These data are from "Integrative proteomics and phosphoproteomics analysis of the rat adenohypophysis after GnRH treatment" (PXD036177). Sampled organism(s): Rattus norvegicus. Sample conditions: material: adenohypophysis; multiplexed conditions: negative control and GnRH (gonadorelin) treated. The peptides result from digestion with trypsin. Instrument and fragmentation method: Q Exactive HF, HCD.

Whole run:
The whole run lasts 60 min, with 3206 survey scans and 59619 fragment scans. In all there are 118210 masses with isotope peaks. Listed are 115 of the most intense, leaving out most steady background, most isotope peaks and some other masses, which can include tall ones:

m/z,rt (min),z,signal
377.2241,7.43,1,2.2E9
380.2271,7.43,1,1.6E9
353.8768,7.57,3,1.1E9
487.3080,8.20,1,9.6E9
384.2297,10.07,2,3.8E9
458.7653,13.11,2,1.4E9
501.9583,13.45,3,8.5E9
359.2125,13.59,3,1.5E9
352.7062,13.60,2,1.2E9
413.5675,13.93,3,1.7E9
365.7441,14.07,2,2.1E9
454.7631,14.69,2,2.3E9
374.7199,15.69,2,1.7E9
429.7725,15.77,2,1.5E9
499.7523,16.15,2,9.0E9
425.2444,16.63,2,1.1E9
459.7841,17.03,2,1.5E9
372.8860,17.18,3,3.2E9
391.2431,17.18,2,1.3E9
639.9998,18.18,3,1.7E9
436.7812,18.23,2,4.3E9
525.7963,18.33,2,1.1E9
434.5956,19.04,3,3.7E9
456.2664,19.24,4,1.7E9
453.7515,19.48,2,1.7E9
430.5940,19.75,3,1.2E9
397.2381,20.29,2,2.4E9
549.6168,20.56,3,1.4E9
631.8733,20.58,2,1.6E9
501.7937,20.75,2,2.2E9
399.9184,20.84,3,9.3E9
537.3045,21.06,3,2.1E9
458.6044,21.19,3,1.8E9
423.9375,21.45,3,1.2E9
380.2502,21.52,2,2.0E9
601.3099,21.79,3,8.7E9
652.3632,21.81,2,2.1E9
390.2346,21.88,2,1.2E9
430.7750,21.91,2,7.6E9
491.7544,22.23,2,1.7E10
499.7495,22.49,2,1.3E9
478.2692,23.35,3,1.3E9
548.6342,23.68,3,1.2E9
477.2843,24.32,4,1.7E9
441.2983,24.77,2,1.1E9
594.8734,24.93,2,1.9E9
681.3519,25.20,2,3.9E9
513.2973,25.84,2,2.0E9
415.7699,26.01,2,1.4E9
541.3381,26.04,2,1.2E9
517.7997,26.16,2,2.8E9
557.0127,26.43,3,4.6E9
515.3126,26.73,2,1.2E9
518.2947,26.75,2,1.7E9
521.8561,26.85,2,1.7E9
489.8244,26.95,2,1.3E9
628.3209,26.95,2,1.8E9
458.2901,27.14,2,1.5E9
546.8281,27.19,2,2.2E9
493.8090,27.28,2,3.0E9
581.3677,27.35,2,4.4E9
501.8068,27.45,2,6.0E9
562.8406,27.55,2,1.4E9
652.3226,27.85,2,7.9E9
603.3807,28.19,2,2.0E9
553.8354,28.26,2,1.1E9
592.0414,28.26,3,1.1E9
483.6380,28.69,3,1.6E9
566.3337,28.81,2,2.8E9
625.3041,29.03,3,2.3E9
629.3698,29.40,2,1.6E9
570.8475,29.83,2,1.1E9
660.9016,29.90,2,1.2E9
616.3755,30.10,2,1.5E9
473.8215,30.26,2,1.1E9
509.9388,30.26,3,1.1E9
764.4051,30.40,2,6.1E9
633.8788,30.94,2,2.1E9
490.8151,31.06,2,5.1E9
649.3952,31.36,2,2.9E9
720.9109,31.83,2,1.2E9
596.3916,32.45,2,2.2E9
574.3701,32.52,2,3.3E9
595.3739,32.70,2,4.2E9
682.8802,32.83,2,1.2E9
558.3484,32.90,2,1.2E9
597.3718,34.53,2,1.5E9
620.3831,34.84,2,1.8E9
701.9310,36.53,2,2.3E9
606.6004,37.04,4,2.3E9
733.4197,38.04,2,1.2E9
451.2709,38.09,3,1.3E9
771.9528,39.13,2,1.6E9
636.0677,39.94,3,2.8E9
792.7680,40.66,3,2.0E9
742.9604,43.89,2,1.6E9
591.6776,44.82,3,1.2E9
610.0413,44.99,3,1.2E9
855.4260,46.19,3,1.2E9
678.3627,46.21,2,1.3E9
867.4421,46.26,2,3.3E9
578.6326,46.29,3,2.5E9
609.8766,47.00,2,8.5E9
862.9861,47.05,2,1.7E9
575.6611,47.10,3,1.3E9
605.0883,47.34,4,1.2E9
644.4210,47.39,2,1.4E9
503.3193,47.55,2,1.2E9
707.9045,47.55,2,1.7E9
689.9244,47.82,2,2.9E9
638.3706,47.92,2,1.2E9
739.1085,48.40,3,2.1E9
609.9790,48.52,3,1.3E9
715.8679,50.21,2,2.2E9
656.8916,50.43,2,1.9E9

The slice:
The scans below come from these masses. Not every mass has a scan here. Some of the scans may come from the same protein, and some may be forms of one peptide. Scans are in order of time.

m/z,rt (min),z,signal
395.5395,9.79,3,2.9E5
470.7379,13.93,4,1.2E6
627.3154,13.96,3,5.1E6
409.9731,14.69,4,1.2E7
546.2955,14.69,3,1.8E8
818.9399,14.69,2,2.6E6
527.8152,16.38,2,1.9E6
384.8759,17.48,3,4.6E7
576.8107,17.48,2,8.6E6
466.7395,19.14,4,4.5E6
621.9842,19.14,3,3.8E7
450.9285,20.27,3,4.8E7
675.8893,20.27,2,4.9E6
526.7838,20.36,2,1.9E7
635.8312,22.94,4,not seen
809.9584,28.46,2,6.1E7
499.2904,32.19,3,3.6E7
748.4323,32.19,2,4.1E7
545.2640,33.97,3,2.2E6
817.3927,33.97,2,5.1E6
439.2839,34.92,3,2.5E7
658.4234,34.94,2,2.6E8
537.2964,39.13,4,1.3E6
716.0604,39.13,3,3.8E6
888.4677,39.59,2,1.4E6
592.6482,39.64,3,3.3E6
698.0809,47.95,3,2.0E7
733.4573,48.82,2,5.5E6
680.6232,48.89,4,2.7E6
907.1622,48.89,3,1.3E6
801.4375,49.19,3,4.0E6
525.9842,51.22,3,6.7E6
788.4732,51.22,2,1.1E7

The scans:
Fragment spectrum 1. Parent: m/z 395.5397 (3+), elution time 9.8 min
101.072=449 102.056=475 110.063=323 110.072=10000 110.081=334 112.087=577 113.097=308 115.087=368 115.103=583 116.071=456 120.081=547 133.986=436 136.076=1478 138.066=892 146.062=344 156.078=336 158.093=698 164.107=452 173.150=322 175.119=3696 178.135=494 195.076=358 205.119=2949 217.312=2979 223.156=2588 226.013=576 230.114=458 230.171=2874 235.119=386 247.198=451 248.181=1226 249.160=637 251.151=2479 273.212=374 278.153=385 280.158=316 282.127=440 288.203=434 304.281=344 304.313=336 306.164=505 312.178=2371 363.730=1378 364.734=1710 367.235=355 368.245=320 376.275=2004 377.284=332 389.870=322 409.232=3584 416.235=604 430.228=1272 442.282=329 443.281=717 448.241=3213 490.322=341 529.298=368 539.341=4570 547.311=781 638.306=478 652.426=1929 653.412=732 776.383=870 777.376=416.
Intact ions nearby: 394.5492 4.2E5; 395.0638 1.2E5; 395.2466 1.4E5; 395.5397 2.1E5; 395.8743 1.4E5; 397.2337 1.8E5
Assigned peaks:
175.119 → y1 +R
312.178 → y2 +H
409.232 → y3 +P
205.119 → y3^2+
638.306 → y5 +ND
448.241 → b1 +[+229.1629]-W[+31.9898]
547.311 → b2 +V
776.383 → b4 +ND
158.093 → y1-17
529.298 → b2-18
389.870 → p-17^3+
110.072 → imm. H
112.087 → imm. R-17
230.171 → cleaved tag
Sequence: [+229.1629]-W[+31.9898]VNDPHR
Estimated probability: 90%

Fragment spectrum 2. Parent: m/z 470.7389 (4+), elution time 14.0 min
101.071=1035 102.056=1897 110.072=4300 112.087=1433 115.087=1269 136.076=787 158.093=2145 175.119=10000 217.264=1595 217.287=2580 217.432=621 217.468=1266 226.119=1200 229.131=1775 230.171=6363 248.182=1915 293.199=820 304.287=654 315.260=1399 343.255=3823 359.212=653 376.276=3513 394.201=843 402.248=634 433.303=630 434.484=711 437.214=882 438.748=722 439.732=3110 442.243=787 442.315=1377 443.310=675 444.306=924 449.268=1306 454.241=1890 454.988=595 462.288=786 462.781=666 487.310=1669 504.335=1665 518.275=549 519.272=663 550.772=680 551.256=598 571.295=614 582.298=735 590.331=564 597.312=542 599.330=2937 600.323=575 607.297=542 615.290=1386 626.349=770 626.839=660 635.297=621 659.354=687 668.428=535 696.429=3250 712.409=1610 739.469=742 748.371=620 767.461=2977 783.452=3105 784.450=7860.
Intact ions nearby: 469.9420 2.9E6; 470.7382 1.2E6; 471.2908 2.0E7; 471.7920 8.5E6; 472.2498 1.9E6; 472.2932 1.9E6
Assigned peaks:
376.276 → y1 +K[+229.1629]
504.335 → y2 +Q
635.297 → b3 +[+229.1629]-M[+15.9949]EE
748.371 → b4 +L
550.772 → b7^2+ +HSQ
615.290 → b8^2+ +E
487.310 → y2-17
571.295 → b3-64
607.297 → a3
101.071 → imm. Q
102.056 → imm. E
110.072 → imm. H
230.171 → cleaved tag
Sequence: [+229.1629]-M[+15.9949]EELHSQEM[+15.9949]QK[+229.1629]
Estimated probability: 90%

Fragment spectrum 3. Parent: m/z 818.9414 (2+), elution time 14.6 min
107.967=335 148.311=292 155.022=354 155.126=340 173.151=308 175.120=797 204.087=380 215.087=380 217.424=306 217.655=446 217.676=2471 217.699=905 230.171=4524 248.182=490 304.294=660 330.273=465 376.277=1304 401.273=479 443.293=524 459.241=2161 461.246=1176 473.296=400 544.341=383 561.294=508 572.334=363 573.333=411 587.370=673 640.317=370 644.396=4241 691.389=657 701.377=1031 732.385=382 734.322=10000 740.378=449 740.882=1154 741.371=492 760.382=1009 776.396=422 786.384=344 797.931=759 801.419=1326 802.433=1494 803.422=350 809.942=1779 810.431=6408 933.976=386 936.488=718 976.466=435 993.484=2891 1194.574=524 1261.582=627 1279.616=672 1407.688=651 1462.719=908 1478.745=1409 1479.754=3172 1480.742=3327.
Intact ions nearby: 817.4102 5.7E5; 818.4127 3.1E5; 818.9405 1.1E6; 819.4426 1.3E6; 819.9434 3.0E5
Assigned peaks:
376.277 → y1 +K[+229.1629]
587.370 → y3 +PN
644.396 → y4 +G
936.488 → y6 +YE
1194.574 → y8 +EE
443.293 → b2 +[+229.1629]-GR
572.334 → b3 +E
701.377 → b4 +E
993.484 → b6 +YE
1261.582 → b9 +GPN
473.296 → y2-17
976.466 → b6-17
544.341 → a3
809.942 → p-18^2+
810.431 → p-17^2+
230.171 → cleaved tag
Sequence: [+229.1629]-GREEYEGPNK[+229.1629]
Estimated probability: 99%

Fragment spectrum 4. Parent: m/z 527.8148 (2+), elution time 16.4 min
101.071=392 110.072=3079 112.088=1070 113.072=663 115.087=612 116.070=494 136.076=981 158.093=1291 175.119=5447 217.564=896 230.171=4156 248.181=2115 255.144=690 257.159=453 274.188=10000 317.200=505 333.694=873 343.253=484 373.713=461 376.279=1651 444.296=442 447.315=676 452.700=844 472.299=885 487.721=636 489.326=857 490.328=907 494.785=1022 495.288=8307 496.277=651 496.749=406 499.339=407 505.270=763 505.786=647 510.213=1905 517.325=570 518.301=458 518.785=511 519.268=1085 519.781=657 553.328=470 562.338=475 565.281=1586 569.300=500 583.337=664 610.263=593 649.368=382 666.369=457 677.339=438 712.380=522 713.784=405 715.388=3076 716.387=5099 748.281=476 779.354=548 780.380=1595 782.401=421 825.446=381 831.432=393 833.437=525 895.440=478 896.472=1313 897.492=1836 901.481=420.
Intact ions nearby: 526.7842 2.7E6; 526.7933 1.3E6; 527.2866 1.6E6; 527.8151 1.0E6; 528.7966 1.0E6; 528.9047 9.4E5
Assigned peaks:
175.119 → y1 +R
583.337 → y5
712.380 → y6 +E
343.253 → b1 +[+229.1629]-L
472.299 → b2 +E
666.369 → b4 +HG
333.694 → b4^2+
158.093 → y1-17
444.296 → a2
110.072 → imm. H
112.088 → imm. R-17
230.171 → cleaved tag
Sequence: [+229.1629]-LEHGLTR
Estimated probability: 90%

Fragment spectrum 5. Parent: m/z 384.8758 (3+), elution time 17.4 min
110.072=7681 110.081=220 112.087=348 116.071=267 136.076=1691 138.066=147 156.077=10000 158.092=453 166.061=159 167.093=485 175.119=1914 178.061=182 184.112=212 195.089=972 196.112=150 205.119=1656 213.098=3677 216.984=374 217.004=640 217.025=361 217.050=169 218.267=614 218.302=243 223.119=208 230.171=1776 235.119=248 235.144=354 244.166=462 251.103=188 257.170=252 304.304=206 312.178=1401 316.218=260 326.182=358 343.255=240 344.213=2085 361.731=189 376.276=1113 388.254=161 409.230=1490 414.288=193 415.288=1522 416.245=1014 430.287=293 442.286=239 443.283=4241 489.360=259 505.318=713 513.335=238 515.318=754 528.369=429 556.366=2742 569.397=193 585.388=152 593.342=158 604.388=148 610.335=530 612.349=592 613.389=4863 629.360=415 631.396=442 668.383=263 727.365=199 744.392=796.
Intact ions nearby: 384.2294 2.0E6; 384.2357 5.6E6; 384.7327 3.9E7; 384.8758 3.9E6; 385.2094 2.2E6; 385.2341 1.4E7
Relative to scan 1, this peptide measures about 31.99 Da lighter. Recurring here: that scan's y1, y2, y3 and y3^2+. Moved by the same mass: scan 1's b1 to 416.245, b2 to 515.318, b4 to 744.392.
Assigned peaks:
175.119 → y1 +R
312.178 → y2 +H
409.230 → y3 +P
205.119 → y3^2+
416.245 → b1 +[+229.1629]-W
515.318 → b2 +V
629.360 → b3 +N
744.392 → b4 +D
158.092 → y1-17
727.365 → b4-17
388.254 → a1
110.072 → imm. H
112.087 → imm. R-17
230.171 → cleaved tag
Sequence: [+229.1629]-WVNDPHR
Estimated probability: 99%

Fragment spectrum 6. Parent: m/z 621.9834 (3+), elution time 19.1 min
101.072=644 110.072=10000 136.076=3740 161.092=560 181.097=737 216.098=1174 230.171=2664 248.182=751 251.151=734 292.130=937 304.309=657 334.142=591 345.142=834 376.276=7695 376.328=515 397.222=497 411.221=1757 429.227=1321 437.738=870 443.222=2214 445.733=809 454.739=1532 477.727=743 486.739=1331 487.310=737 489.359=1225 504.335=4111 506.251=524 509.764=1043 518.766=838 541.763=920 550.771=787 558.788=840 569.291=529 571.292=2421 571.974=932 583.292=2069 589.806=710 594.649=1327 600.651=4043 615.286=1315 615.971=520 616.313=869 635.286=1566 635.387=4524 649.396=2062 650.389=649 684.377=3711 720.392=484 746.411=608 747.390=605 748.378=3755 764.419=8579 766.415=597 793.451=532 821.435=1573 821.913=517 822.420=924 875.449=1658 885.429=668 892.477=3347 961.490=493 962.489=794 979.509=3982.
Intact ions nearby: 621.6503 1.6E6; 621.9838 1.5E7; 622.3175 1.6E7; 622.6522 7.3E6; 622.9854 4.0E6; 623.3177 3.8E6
Compared with scan 2, the neutral mass is about 16.00 Da lighter. The peaks in common include that scan's b3, b4, b7^2+, b8^2+, y1 and y2.
Assigned peaks:
376.276 → y1 +K[+229.1629]
504.335 → y2 +Q
764.419 → y4 +EM
892.477 → y5 +Q
979.509 → y6 +S
558.788 → y7^2+ +H
506.251 → b2 +[+229.1629]-M[+15.9949]E
635.286 → b3 +E
748.378 → b4 +L
885.429 → b5 +H
443.222 → b5^2+
486.739 → b6^2+ +S
550.771 → b7^2+ +Q
615.286 → b8^2+ +E
487.310 → y2-17
746.411 → y4-18
747.390 → y4-17
875.449 → y5-17
437.738 → y5-18^2+
961.490 → y6-18
962.489 → y6-17
571.292 → b3-64
684.377 → b4-64
821.435 → b5-64
477.727 → b6-18^2+
541.763 → b7-18^2+
600.651 → p-64^3+
615.971 → p-18^3+
616.313 → p-17^3+
216.098 → internal SQ
251.151 → internal LH
345.142 → internal SQE
101.072 → imm. Q
110.072 → imm. H
230.171 → cleaved tag
Sequence: [+229.1629]-M[+15.9949]EELHSQEMQK[+229.1629]
Estimated probability: 99%

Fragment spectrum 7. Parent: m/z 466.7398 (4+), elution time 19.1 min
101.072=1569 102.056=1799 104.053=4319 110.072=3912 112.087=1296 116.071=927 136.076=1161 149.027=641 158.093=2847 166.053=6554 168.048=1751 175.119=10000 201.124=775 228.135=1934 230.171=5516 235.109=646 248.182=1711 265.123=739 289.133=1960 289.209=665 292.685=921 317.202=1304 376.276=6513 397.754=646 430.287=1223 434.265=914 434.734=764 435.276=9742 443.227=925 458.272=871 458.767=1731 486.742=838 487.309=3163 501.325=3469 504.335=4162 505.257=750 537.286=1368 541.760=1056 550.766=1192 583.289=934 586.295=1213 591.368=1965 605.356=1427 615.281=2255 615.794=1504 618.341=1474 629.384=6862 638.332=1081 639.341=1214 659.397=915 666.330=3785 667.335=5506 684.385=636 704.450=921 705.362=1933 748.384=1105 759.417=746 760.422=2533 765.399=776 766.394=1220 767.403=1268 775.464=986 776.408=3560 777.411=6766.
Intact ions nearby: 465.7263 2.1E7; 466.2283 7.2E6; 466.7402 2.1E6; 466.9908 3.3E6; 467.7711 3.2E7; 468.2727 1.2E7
Same neutral mass as scan 6, in a different charge state and at about the same time. Shared peaks include that scan's b4, b5^2+, b6^2+, b7^2+, b8^2+, y1 and y2.
Assigned peaks:
376.276 → y1 +K[+229.1629]
504.335 → y2 +Q
748.384 → b4
443.227 → b5^2+ +H
486.742 → b6^2+ +S
550.766 → b7^2+ +Q
615.281 → b8^2+ +E
487.309 → y2-17
618.341 → y3-17
541.760 → b7-18^2+
101.072 → imm. Q
102.056 → imm. E
104.053 → imm. M
110.072 → imm. H
230.171 → cleaved tag
Sequence: [+229.1629]-M[+15.9949]EELHSQEMQK[+229.1629]
Estimated probability: 99%

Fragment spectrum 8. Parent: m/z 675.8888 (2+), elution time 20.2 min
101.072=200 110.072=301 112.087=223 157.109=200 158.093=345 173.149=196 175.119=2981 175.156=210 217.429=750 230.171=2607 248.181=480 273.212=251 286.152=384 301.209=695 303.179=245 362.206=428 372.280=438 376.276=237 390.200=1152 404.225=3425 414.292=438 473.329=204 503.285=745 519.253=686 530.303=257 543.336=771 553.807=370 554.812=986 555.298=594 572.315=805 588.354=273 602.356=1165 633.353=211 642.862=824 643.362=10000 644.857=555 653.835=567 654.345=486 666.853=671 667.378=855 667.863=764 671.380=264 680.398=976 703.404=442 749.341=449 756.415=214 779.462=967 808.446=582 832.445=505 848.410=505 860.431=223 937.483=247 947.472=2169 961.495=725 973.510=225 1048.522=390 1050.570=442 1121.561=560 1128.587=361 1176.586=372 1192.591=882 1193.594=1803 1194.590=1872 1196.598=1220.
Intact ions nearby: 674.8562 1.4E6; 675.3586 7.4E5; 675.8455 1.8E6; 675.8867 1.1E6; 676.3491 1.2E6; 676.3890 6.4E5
Assigned peaks:
175.119 → y1 +R
572.315 → y5
671.380 → y6 +V
808.446 → y7 +H
937.483 → y8 +E
1050.570 → y9 +L
301.209 → b1 +[+229.1629]-A
414.292 → b2 +L
543.336 → b3 +E
680.398 → b4 +H
779.462 → b5 +V
157.109 → y1-18
158.093 → y1-17
555.298 → y5-17
530.303 → b8-18^2+
273.212 → a1
667.378 → p-17^2+
110.072 → imm. H
112.087 → imm. R-17
230.171 → cleaved tag
Sequence: [+229.1629]-ALEHVPNSVR
Estimated probability: 99%
Likely co-fragmented peptide: [+229.1629]-C[+57.0215]LVTEDTQR [z=2] - y2 303.179, y3 404.225, b2 503.285, y4 519.253, b3 602.356, b4 703.404, y6 749.341, b5 832.445, y7 848.410, b6 947.472, y8 961.495, b7 1048.522, b8 1176.586

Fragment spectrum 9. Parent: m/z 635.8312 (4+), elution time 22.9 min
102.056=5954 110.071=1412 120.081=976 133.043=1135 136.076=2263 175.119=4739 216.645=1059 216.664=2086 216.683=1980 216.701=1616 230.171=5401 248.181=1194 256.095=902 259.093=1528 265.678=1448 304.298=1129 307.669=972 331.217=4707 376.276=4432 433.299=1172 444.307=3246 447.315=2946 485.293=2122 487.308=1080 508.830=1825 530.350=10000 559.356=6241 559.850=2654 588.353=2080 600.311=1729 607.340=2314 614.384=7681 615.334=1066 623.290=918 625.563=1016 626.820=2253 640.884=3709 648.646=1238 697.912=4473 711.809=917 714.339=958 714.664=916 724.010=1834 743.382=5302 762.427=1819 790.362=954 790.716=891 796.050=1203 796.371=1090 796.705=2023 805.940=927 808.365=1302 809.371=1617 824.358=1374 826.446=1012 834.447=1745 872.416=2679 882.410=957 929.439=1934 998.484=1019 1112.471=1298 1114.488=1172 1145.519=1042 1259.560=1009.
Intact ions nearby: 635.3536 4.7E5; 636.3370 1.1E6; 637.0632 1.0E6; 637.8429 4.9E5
Assigned peaks:
376.276 → y1 +K[+229.1629]
433.299 → y2 +G
530.350 → y3 +P
265.678 → y3^2+
444.307 → y4^2+ +K[+229.1629]
508.830 → y5^2+ +E
559.356 → y6^2+ +T
640.884 → y7^2+ +Y
697.912 → y8^2+ +N
762.427 → y9^2+ +E
805.940 → y10^2+ +S
834.447 → y11^2+ +G
331.217 → b1 +[+229.1629]-T
485.293 → b3 +PG
743.382 → b5 +EE
872.416 → b6 +E
929.439 → b7 +G
1145.519 → b9 +SE
1259.560 → b10 +N
259.093 → internal EE
487.308 → internal EK[+229.1629]
588.353 → internal TEK[+229.1629]
102.056 → imm. E
136.076 → imm. Y
230.171 → cleaved tag
Sequence: [+229.1629]-TPGEEEGSENYTEK[+229.1629]PGK[+229.1629] via the M+1 peak
Estimated probability: 90%

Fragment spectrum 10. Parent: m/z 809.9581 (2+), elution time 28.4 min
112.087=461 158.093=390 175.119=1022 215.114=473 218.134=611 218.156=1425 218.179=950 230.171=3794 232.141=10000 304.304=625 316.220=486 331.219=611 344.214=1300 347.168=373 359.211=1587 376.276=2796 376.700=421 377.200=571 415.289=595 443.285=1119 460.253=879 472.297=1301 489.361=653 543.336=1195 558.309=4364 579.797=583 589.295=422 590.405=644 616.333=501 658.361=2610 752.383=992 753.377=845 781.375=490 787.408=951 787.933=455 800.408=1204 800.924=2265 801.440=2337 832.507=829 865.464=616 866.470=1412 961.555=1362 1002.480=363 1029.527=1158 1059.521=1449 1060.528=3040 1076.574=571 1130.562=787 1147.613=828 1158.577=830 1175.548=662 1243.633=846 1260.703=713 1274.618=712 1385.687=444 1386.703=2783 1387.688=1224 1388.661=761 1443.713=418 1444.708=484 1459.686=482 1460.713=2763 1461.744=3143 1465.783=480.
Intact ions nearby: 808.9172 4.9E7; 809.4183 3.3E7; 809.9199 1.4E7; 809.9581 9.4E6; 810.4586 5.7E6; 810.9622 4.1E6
Assigned peaks:
376.276 → y1 +K[+229.1629]
489.361 → y2 +L
590.405 → y3 +T
832.507 → y5 +NQ
961.555 → y6 +E
1076.574 → y7 +D
1147.613 → y8 +A
1260.703 → y9 +L
359.211 → b1 +[+229.1629]-E
472.297 → b2 +L
543.336 → b3 +A
658.361 → b4 +D
787.408 → b5 +E
1130.562 → b8 +NQT
1243.633 → b9 +L
331.219 → a1
801.440 → p-17^2+
230.171 → cleaved tag
Sequence: [+229.1629]-ELADENQTLK[+229.1629]
Estimated probability: 99%

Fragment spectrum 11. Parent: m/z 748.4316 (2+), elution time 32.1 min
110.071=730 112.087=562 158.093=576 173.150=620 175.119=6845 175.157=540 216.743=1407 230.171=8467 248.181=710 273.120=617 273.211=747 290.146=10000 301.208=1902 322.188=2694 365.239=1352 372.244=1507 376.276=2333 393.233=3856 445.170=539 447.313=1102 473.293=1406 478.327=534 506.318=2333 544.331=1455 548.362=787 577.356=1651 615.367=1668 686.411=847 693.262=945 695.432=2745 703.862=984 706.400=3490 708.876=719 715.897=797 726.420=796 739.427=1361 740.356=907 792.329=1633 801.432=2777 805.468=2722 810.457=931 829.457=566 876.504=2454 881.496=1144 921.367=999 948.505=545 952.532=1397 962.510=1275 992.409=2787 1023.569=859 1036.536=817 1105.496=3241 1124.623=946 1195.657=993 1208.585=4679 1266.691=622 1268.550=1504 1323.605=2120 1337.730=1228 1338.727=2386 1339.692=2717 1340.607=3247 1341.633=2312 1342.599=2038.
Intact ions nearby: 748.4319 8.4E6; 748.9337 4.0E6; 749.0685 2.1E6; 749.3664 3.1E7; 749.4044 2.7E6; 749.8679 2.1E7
Assigned peaks:
376.276 → y1 +K[+229.1629]
447.313 → y2 +A
548.362 → y3 +T
695.432 → y4 +F
810.457 → y5 +D
881.496 → y6 +A
952.532 → y7 +A
1023.569 → y8 +A
1124.623 → y9 +T
1195.657 → y10 +A
301.208 → b1 +[+229.1629]-A
372.244 → b2 +A
473.293 → b3 +T
544.331 → b4 +A
615.367 → b5 +A
686.411 → b6 +A
801.432 → b7 +D
948.505 → b8 +F
273.211 → a1
739.427 → p-18^2+
230.171 → cleaved tag
Sequence: [+229.1629]-AATAAADFTAK[+229.1629]
Estimated probability: 99%
Likely co-fragmented peptide: [+229.1629]-YLAEVAC[+57.0215]GDDR [z=2] - y1 175.119, y2 290.146, b2 506.318, b3 577.356, y6 693.262, b4 706.400, y7 792.329, b5 805.468, b6 876.504, y9 992.409, b7 1036.536, y10 1105.496, b9 1208.585, b10 1323.605

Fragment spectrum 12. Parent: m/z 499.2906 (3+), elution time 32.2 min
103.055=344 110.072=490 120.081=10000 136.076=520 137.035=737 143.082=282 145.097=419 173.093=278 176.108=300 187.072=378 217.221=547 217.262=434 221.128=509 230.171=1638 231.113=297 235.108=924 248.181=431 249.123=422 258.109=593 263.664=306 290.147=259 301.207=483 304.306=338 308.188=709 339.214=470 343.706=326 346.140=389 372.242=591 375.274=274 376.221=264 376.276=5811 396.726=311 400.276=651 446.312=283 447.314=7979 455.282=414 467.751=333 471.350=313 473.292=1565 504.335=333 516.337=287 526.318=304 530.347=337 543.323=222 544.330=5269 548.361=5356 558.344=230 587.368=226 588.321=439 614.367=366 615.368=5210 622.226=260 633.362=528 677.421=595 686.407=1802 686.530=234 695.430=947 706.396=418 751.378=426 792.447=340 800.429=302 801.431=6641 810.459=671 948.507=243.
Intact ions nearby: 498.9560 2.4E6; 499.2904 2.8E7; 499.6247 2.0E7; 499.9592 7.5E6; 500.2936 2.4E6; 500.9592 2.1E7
The same neutral mass as scan 11, in a different charge state and at about the same time. Shared peaks include scan 11's b6, b7, b8, y1, y2, y3, y4 and y5.
Assigned peaks:
376.276 → y1 +K[+229.1629]
447.314 → y2 +A
548.361 → y3 +T
695.430 → y4 +F
810.459 → y5 +D
301.207 → b1 +[+229.1629]-A
372.242 → b2 +A
473.292 → b3 +T
544.330 → b4 +A
615.368 → b5 +A
686.407 → b6 +A
801.431 → b7 +D
948.507 → b8 +F
530.347 → y3-18
677.421 → y4-18
339.214 → y4-18^2+
792.447 → y5-18
396.726 → y5-18^2+
455.282 → b3-18
526.318 → b4-18
516.337 → a4
587.368 → a5
143.082 → internal AA
145.097 → internal AT-28
173.093 → internal AT
187.072 → internal AD
221.128 → internal FT-28
231.113 → internal FT-18
249.123 → internal FT
258.109 → internal AAD
120.081 → imm. F
230.171 → cleaved tag
Sequence: [+229.1629]-AATAAADFTAK[+229.1629]
Estimated probability: 99%

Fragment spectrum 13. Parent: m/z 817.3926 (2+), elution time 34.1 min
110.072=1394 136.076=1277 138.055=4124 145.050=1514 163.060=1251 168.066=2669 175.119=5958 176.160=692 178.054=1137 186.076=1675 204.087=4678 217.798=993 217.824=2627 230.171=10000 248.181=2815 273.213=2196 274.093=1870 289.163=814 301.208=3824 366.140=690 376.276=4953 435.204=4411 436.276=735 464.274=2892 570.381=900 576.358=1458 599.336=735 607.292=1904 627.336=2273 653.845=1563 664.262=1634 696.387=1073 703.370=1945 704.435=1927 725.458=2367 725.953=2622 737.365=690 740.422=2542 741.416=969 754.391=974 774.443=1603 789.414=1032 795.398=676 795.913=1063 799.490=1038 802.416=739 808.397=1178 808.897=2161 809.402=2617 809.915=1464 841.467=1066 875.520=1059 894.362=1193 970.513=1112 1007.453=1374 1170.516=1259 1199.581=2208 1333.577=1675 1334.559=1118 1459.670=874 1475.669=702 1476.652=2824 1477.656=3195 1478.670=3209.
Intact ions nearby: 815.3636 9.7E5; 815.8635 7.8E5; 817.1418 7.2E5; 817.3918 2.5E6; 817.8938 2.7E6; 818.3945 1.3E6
Assigned peaks:
175.119 → y1 +R
435.204 → y3 +ME
894.362 → y7
1007.453 → y8 +L
1170.516 → y9 +Y
1333.577 → y10 +Y
301.208 → b1 +[+229.1629]-A
464.274 → b2 +Y
627.336 → b3 +Y
740.422 → b4 +L
841.467 → b5 +T
970.513 → b6 +E
1199.581 → b8 +ND
1459.670 → b10 +ME
273.213 → a1
436.276 → a2
599.336 → a3
808.397 → p-18^2+
136.076 → imm. Y
230.171 → cleaved tag
808.897 → p-18^2+ isotope
809.402 → p-18^2+ 2nd isotope
Sequence: [+229.1629]-AYYLTENDMER
Estimated probability: 99%

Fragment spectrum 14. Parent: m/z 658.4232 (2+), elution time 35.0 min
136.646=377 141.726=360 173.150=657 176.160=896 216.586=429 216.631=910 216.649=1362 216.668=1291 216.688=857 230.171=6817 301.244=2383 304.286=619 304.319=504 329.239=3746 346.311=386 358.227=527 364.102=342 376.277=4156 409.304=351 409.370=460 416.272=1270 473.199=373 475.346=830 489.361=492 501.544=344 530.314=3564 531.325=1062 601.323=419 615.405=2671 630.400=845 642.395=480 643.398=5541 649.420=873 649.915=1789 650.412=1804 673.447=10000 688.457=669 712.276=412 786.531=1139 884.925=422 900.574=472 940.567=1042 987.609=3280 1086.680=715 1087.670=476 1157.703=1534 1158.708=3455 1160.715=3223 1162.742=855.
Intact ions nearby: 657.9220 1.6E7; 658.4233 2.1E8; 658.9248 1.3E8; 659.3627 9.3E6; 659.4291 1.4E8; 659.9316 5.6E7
Assigned peaks:
376.277 → y1 +K[+229.1629]
475.346 → y2 +V
673.447 → y4 +PT
786.531 → y5 +L
900.574 → y6 +N
987.609 → y7 +S
329.239 → b1 +[+229.1629]-V
416.272 → b2 +S
530.314 → b3 +N
643.398 → b4 +L
940.567 → b7 +PTV
301.244 → a1
615.405 → a4
649.420 → p-18^2+
649.915 → p-17^2+
230.171 → cleaved tag
650.412 → p-17^2+ isotope
Sequence: [+229.1629]-VSNLPTVK[+229.1629]
Estimated probability: 99%

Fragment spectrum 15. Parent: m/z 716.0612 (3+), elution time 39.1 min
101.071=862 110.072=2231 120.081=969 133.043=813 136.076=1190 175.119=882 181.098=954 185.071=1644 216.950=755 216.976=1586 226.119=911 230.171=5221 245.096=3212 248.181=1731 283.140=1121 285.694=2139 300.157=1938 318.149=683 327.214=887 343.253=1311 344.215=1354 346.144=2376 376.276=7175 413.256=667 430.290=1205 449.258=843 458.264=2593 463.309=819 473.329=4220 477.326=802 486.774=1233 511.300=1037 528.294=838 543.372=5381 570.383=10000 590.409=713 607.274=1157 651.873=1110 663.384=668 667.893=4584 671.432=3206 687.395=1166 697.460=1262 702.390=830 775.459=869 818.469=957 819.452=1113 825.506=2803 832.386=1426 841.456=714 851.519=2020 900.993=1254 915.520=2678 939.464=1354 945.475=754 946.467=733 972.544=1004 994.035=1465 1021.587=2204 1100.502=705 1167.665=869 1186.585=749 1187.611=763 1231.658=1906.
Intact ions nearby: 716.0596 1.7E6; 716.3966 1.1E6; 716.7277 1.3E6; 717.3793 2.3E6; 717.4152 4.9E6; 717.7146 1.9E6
Assigned peaks:
376.276 → y1 +K[+229.1629]
473.329 → y2 +P
570.383 → y3 +P
285.694 → y3^2+
671.432 → y4 +T
818.469 → y5 +M[+15.9949]
915.520 → y6 +P
458.264 → y6^2+
343.253 → b1 +[+229.1629]-I
430.290 → b2 +S
543.372 → b3 +L
825.506 → b6 +PGQ
972.544 → b7 +M[+15.9949]
1231.658 → b10 +TGT
327.214 → y4-18^2+
851.519 → y6-64
449.258 → y6-18^2+
528.294 → y8-18^2+
1167.665 → b10-64
245.096 → internal PM[+15.9949]
283.140 → internal PGQ
346.144 → internal TPM[+15.9949]
101.071 → imm. Q
230.171 → cleaved tag
Sequence: [+229.1629]-ISLPGQM[+15.9949]TGTPM[+15.9949]TPPK[+229.1629]
Estimated probability: 99%

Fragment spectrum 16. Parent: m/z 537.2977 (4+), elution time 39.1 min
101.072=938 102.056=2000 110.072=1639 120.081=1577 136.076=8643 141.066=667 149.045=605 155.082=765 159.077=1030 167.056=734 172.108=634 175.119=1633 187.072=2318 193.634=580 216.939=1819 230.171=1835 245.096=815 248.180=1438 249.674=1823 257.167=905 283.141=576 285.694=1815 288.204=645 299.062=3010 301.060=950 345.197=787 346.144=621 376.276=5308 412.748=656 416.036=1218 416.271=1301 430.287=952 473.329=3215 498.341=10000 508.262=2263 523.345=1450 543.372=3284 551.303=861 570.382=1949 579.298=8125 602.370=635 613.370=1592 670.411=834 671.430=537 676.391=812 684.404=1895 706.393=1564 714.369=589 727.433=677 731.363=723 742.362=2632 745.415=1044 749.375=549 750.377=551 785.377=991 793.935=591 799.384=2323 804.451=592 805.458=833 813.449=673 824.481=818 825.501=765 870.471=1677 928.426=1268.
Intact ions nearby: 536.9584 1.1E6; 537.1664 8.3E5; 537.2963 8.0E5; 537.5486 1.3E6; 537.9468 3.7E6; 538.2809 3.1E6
Same neutral mass as scan 15, at another charge and at about the same time. Shared peaks include that scan's b2, b3, b6, y1, y2, y3, y3^2+ and y4.
Assigned peaks:
376.276 → y1 +K[+229.1629]
473.329 → y2 +P
570.382 → y3 +P
285.694 → y3^2+
671.430 → y4 +T
430.287 → b2 +[+229.1629]-IS
543.372 → b3 +L
825.501 → b6 +PGQ
283.141 → internal PGQ
346.144 → internal TPM[+15.9949]
101.072 → imm. Q
230.171 → cleaved tag
Sequence: [+229.1629]-ISLPGQM[+15.9949]TGTPM[+15.9949]TPPK[+229.1629]
Estimated probability: 90%
Likely co-fragmented peptide: [+229.1629]-DYAYGEADPLIR [z=3] - y1 175.119, y2 288.204, y4 498.341, b2 508.262, b3 579.298, y5 613.370, y6 684.404, b4 742.362, b5 799.384, y7 813.449, y8 870.471, b6 928.426

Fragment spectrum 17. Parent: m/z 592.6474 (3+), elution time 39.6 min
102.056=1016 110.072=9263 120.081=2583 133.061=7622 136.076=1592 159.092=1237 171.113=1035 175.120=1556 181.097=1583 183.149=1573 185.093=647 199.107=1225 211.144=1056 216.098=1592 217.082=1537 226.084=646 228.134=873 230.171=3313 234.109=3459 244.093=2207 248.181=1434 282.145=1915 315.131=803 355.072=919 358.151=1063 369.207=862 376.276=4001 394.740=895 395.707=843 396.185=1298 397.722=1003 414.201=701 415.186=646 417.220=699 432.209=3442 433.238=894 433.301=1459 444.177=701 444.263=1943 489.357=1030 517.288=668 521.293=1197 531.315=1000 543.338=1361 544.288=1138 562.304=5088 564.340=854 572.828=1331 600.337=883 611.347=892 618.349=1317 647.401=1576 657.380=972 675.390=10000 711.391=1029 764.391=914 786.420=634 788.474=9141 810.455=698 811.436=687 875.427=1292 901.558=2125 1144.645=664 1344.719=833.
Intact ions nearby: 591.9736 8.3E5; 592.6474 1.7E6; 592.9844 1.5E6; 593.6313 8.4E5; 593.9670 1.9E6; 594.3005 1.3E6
Assigned peaks:
133.061 → y1 +N
234.109 → y2 +T
432.209 → y4 +PT
562.304 → b4
675.390 → b5 +I
788.474 → b6 +L
901.558 → b7 +I
1144.645 → b9 +NE
1344.719 → b11 +AE
216.098 → y2-18
217.082 → y2-17
414.201 → y4-18
415.186 → y4-17
657.380 → b5-18
171.113 → internal PT-28
181.097 → internal PT-18
199.107 → internal PT
226.084 → internal NE-18
228.134 → internal IN
244.093 → internal NE
315.131 → internal NEA
444.177 → internal NEAE
102.056 → imm. E
230.171 → cleaved tag
Sequence: [+229.1629]-ASSSILINEAEPTTN
Estimated probability: 99%

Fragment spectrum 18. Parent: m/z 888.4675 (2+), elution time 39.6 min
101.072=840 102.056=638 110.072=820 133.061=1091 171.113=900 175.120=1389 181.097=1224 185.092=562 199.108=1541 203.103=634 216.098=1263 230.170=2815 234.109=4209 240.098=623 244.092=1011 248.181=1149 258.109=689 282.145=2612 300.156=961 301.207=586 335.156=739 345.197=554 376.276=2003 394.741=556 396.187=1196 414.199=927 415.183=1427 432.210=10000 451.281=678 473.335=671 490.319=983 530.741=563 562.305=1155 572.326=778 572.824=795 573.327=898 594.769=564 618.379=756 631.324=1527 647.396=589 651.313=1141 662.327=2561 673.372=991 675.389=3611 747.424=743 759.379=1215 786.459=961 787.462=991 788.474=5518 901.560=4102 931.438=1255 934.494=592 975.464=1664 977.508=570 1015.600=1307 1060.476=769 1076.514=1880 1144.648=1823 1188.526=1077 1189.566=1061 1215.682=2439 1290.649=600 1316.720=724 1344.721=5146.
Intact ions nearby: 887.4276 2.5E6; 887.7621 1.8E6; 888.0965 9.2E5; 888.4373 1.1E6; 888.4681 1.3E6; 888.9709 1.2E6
The same neutral mass as scan 17, at another charge and at about the same time. Recurring here: that scan's b5, b6, b7, b9, b11, y1, y2 and y4.
Assigned peaks:
133.061 → y1 +N
234.109 → y2 +T
335.156 → y3 +T
432.210 → y4 +P
301.207 → b1 +[+229.1629]-A
562.305 → b4 +SSS
675.389 → b5 +I
788.474 → b6 +L
901.560 → b7 +I
1015.600 → b8 +N
1144.648 → b9 +E
1215.682 → b10 +A
1344.721 → b11 +E
216.098 → y2-18
414.199 → y4-18
415.183 → y4-17
647.396 → a5
171.113 → internal PT-28
181.097 → internal PT-18
185.092 → internal TT-18
199.108 → internal PT
203.103 → internal TT
244.092 → internal NE
282.145 → internal PTT-18
300.156 → internal PTT
102.056 → imm. E
230.170 → cleaved tag
Sequence: [+229.1629]-ASSSILINEAEPTTN
Estimated probability: 99%

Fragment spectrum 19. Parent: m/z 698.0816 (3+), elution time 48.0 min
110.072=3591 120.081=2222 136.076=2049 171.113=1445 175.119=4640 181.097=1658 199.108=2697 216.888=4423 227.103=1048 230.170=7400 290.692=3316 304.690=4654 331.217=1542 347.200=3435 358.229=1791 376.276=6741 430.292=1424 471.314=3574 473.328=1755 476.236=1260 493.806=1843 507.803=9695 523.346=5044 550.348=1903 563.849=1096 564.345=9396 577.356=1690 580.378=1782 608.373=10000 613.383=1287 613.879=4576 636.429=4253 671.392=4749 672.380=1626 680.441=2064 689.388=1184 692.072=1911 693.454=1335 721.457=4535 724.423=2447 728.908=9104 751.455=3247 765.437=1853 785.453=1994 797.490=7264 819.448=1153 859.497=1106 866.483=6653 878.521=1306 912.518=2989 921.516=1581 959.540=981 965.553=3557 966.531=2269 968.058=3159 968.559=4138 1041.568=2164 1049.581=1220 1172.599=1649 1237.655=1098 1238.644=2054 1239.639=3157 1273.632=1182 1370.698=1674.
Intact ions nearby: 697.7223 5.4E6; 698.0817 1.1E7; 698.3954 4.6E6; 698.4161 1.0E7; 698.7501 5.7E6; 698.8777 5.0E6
Assigned peaks:
376.276 → y1 +K[+229.1629]
523.346 → y2 +F
636.429 → y3 +L
751.455 → y4 +D
866.483 → y5 +D
965.553 → y6 +V
507.803 → b5^2+
564.345 → b6^2+ +L
613.879 → b7^2+ +V
671.392 → b8^2+ +D
728.908 → b9^2+ +D
785.453 → b10^2+ +L
692.072 → p-18^3+
120.081 → imm. F
230.170 → cleaved tag
Sequence: [+229.1629]-K[+229.1629]SPNELVDDLFK[+229.1629]
Estimated probability: 99%

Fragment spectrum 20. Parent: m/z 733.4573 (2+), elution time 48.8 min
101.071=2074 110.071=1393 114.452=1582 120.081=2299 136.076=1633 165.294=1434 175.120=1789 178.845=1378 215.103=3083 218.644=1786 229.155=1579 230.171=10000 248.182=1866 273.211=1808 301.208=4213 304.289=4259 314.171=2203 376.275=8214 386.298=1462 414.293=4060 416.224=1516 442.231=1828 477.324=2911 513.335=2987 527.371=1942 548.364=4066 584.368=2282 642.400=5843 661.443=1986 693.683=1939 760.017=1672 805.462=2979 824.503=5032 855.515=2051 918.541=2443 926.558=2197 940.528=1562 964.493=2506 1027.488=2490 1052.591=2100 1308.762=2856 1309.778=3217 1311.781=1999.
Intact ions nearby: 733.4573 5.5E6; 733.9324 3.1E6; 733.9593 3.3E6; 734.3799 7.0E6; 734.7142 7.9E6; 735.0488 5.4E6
Assigned peaks:
376.275 → y1 +K[+229.1629]
477.324 → y2 +T
548.364 → y3 +A
661.443 → y4 +I
824.503 → y5 +Y
301.208 → b1 +[+229.1629]-A
414.293 → b2 +I
527.371 → b3 +L
642.400 → b4 +N[+0.9840]
805.462 → b5 +Y
918.541 → b6 +I
273.211 → a1
386.298 → a2
136.076 → imm. Y
230.171 → cleaved tag
Sequence: [+229.1629]-AILN[+0.9840]YIATK[+229.1629]
Estimated probability: 99%

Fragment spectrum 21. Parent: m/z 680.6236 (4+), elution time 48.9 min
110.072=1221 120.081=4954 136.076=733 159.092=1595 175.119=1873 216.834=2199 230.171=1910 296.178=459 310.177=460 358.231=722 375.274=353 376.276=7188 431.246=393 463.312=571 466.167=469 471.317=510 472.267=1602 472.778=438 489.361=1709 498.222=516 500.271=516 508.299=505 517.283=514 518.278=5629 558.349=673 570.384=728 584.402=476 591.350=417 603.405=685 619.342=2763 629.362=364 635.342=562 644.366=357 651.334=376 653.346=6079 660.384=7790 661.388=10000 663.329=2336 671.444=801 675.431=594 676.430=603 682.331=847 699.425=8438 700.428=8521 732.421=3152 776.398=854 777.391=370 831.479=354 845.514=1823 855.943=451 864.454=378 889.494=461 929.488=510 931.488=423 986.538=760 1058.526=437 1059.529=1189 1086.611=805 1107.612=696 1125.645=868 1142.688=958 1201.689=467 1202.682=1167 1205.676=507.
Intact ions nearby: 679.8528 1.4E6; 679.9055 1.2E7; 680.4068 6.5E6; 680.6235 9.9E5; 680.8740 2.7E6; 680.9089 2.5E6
Assigned peaks:
376.276 → y1 +K[+229.1629]
489.361 → y2 +I
603.405 → y3 +N
831.479 → y5 +NN
1142.688 → y8 +PLT
864.454 → y13^2+
358.231 → b1 +[+229.1629]-Q
472.267 → b2 +N
619.342 → b3 +F
732.421 → b4 +L
845.514 → b5 +L
1107.612 → b7 +FD
700.428 → y4-17
1125.645 → y8-17
855.943 → y13-17^2+
929.488 → y14-17^2+
591.350 → a3
110.072 → imm. H
120.081 → imm. F
230.171 → cleaved tag
Sequence: [+229.1629]-QNFLLFDMTTHPLTNNNIK[+229.1629]
Estimated probability: 99%

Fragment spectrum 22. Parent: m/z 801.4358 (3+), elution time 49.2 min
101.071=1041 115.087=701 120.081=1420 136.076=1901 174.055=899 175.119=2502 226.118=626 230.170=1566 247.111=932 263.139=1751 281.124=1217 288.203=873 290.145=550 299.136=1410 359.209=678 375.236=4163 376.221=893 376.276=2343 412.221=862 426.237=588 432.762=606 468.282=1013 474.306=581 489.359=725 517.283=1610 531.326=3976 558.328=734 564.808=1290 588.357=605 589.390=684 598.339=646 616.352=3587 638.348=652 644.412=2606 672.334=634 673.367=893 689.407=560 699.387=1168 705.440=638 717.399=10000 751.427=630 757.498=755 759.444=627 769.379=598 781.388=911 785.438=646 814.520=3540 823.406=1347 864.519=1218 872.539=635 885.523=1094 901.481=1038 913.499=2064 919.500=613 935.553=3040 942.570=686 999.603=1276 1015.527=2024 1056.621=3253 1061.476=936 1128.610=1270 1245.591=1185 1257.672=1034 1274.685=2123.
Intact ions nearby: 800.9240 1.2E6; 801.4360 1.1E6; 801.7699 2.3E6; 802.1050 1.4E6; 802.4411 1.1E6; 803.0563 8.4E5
Assigned peaks:
175.119 → y1 +R
288.203 → y2 +I
375.236 → y3 +S
474.306 → y4 +V
531.326 → y5 +G
644.412 → y6 +L
757.498 → y7 +L
814.520 → y8 +G
942.570 → y9 +Q
999.603 → y10 +G
1056.621 → y11 +G
1274.685 → y12 +W[+31.9898]
359.209 → b1 +[+229.1629]-E
517.283 → b3 +AS
616.352 → b4 +V
717.399 → b5 +T
901.481 → b7 +PS
1015.527 → b8 +N
1128.610 → b9 +L
1257.672 → y12-17
598.339 → b4-18
699.387 → b5-18
588.357 → a4
689.407 → a5
281.124 → internal PSN-18
299.136 → internal PSN
412.221 → internal PSNL
101.071 → imm. Q
230.170 → cleaved tag
Sequence: [+229.1629]-EASVTPSNLW[+31.9898]GGQGLLGVSIR
Estimated probability: 90%

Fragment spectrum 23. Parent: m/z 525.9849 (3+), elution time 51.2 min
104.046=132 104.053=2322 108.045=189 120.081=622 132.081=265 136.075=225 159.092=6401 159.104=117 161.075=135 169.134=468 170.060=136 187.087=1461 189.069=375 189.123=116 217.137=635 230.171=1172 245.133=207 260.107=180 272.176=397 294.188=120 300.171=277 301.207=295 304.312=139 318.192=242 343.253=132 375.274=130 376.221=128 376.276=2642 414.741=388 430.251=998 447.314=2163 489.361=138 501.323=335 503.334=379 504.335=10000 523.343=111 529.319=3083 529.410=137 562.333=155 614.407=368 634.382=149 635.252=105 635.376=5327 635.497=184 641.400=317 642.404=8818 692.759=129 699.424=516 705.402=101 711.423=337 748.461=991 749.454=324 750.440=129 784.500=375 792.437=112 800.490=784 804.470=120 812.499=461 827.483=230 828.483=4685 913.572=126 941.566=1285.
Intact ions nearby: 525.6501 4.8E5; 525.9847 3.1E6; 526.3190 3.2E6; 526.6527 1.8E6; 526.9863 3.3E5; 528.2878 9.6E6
Assigned peaks:
376.276 → y1 +K[+229.1629]
447.314 → y2 +A
504.335 → y3 +G
635.376 → y4 +M
318.192 → y4^2+
748.461 → y5 +L
301.207 → b1 +[+229.1629]-A
430.251 → b2 +E
529.319 → b3 +V
642.404 → b4 +L
828.483 → b5 +W
941.566 → b6 +L
501.323 → a3
614.407 → a4
800.490 → a5
913.572 → a6
161.075 → internal MG-28
189.069 → internal MG
217.137 → internal LM-28
245.133 → internal LM
260.107 → internal MGA
272.176 → internal LW-28
300.171 → internal LW
104.053 → imm. M
159.092 → imm. W
230.171 → cleaved tag
Sequence: [+229.1629]-AEVLWLMGAK[+229.1629]
Estimated probability: 99%

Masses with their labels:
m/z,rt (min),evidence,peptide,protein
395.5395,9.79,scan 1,[+229.1629]-W[+31.9898]VNDPHR,Golph3
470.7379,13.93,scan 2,[+229.1629]-M[+15.9949]EELHSQEM[+15.9949]QK[+229.1629],Sfpq
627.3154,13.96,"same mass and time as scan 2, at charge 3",[+229.1629]-M[+15.9949]EELHSQEM[+15.9949]QK[+229.1629],Sfpq
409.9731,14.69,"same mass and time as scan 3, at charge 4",[+229.1629]-GREEYEGPNK[+229.1629],Sfpq
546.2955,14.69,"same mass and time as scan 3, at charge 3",[+229.1629]-GREEYEGPNK[+229.1629],Sfpq
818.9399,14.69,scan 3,[+229.1629]-GREEYEGPNK[+229.1629],Sfpq
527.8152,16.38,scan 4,[+229.1629]-LEHGLTR,Vps50
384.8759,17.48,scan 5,[+229.1629]-WVNDPHR,Golph3
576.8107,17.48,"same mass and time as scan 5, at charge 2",[+229.1629]-WVNDPHR,Golph3
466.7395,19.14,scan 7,[+229.1629]-M[+15.9949]EELHSQEMQK[+229.1629],Sfpq
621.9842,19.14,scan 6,[+229.1629]-M[+15.9949]EELHSQEMQK[+229.1629],Sfpq
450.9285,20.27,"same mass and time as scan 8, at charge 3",[+229.1629]-ALEHVPNSVR,Prpf6
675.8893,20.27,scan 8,[+229.1629]-ALEHVPNSVR,Prpf6
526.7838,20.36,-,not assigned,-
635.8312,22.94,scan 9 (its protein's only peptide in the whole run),[+229.1629]-TPGEEEGSENYTEK[+229.1629]PGK[+229.1629] via the M+1 peak,Clmn (rests on one peptide)
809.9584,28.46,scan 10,[+229.1629]-ELADENQTLK[+229.1629],Nsfl1c
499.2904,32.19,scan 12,[+229.1629]-AATAAADFTAK[+229.1629],Strap
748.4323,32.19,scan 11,[+229.1629]-AATAAADFTAK[+229.1629],Strap
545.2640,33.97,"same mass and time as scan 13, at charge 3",[+229.1629]-AYYLTENDMER,Vps50
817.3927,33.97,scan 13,[+229.1629]-AYYLTENDMER,Vps50
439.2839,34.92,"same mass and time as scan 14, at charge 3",[+229.1629]-VSNLPTVK[+229.1629],Gsta3 (or a close relative)
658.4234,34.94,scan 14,[+229.1629]-VSNLPTVK[+229.1629],Gsta3 (or a close relative)
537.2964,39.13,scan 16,[+229.1629]-ISLPGQM[+15.9949]TGTPM[+15.9949]TPPK[+229.1629],Gorasp2
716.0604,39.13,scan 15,[+229.1629]-ISLPGQM[+15.9949]TGTPM[+15.9949]TPPK[+229.1629],Gorasp2
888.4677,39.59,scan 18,[+229.1629]-ASSSILINEAEPTTN,Nsfl1c
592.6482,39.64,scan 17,[+229.1629]-ASSSILINEAEPTTN,Nsfl1c
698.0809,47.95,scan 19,[+229.1629]-K[+229.1629]SPNELVDDLFK[+229.1629],Nsfl1c
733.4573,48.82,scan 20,[+229.1629]-AILN[+0.9840]YIATK[+229.1629],Gsta3 (or a close relative)
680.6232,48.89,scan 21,[+229.1629]-QNFLLFDMTTHPLTNNNIK[+229.1629],Golph3
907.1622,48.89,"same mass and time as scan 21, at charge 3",[+229.1629]-QNFLLFDMTTHPLTNNNIK[+229.1629],Golph3
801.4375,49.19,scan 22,[+229.1629]-EASVTPSNLW[+31.9898]GGQGLLGVSIR,Gorasp2
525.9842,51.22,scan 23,[+229.1629]-AEVLWLMGAK[+229.1629],Prpf6
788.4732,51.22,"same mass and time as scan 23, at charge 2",[+229.1629]-AEVLWLMGAK[+229.1629],Prpf6

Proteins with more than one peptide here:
- Scans 1, 5 and 21: 2 peptides of Golgi phosphoprotein 3 (Golph3, Q9ERE4). These scans cover residues 192-210 and 225-231 of its 298 residues.
- Scans 2, 3, 6 and 7: 2 peptides of Splicing factor proline and glutamine rich (Sfpq, A0ABZ3NND6). These scans cover residues 562-572 and 707-716 of its 720 residues.
- Scans 4 and 13: 2 peptides of Syndetin (Vps50, F1LSG8). These scans cover residues 380-386 and 909-919 of its 964 residues.
- Scans 8 and 23: 2 peptides of Pre-mRNA-processing factor 6 (Prpf6, A1A5S1). These scans cover residues 396-405 and 607-616 of its 941 residues.
- Scans 10, 17, 18 and 19: 3 peptides of NSFL1 cofactor p47 (Nsfl1c, O35987). These scans cover residues 113-124, 283-297 and 347-356 of its 370 residues.
- Scans 14 and 20: 2 peptides of Glutathione S-transferase alpha-3 (Gsta3, P04904). These scans cover residues 70-78 and 188-195 of its 221 residues. Each could also come from a close relative.
- Scans 15, 16 and 22: 2 peptides of Golgi reassembly stacking protein 2 (Gorasp2, A0A8I6A616). These scans cover residues 81-101 and 213-228 of its 454 residues.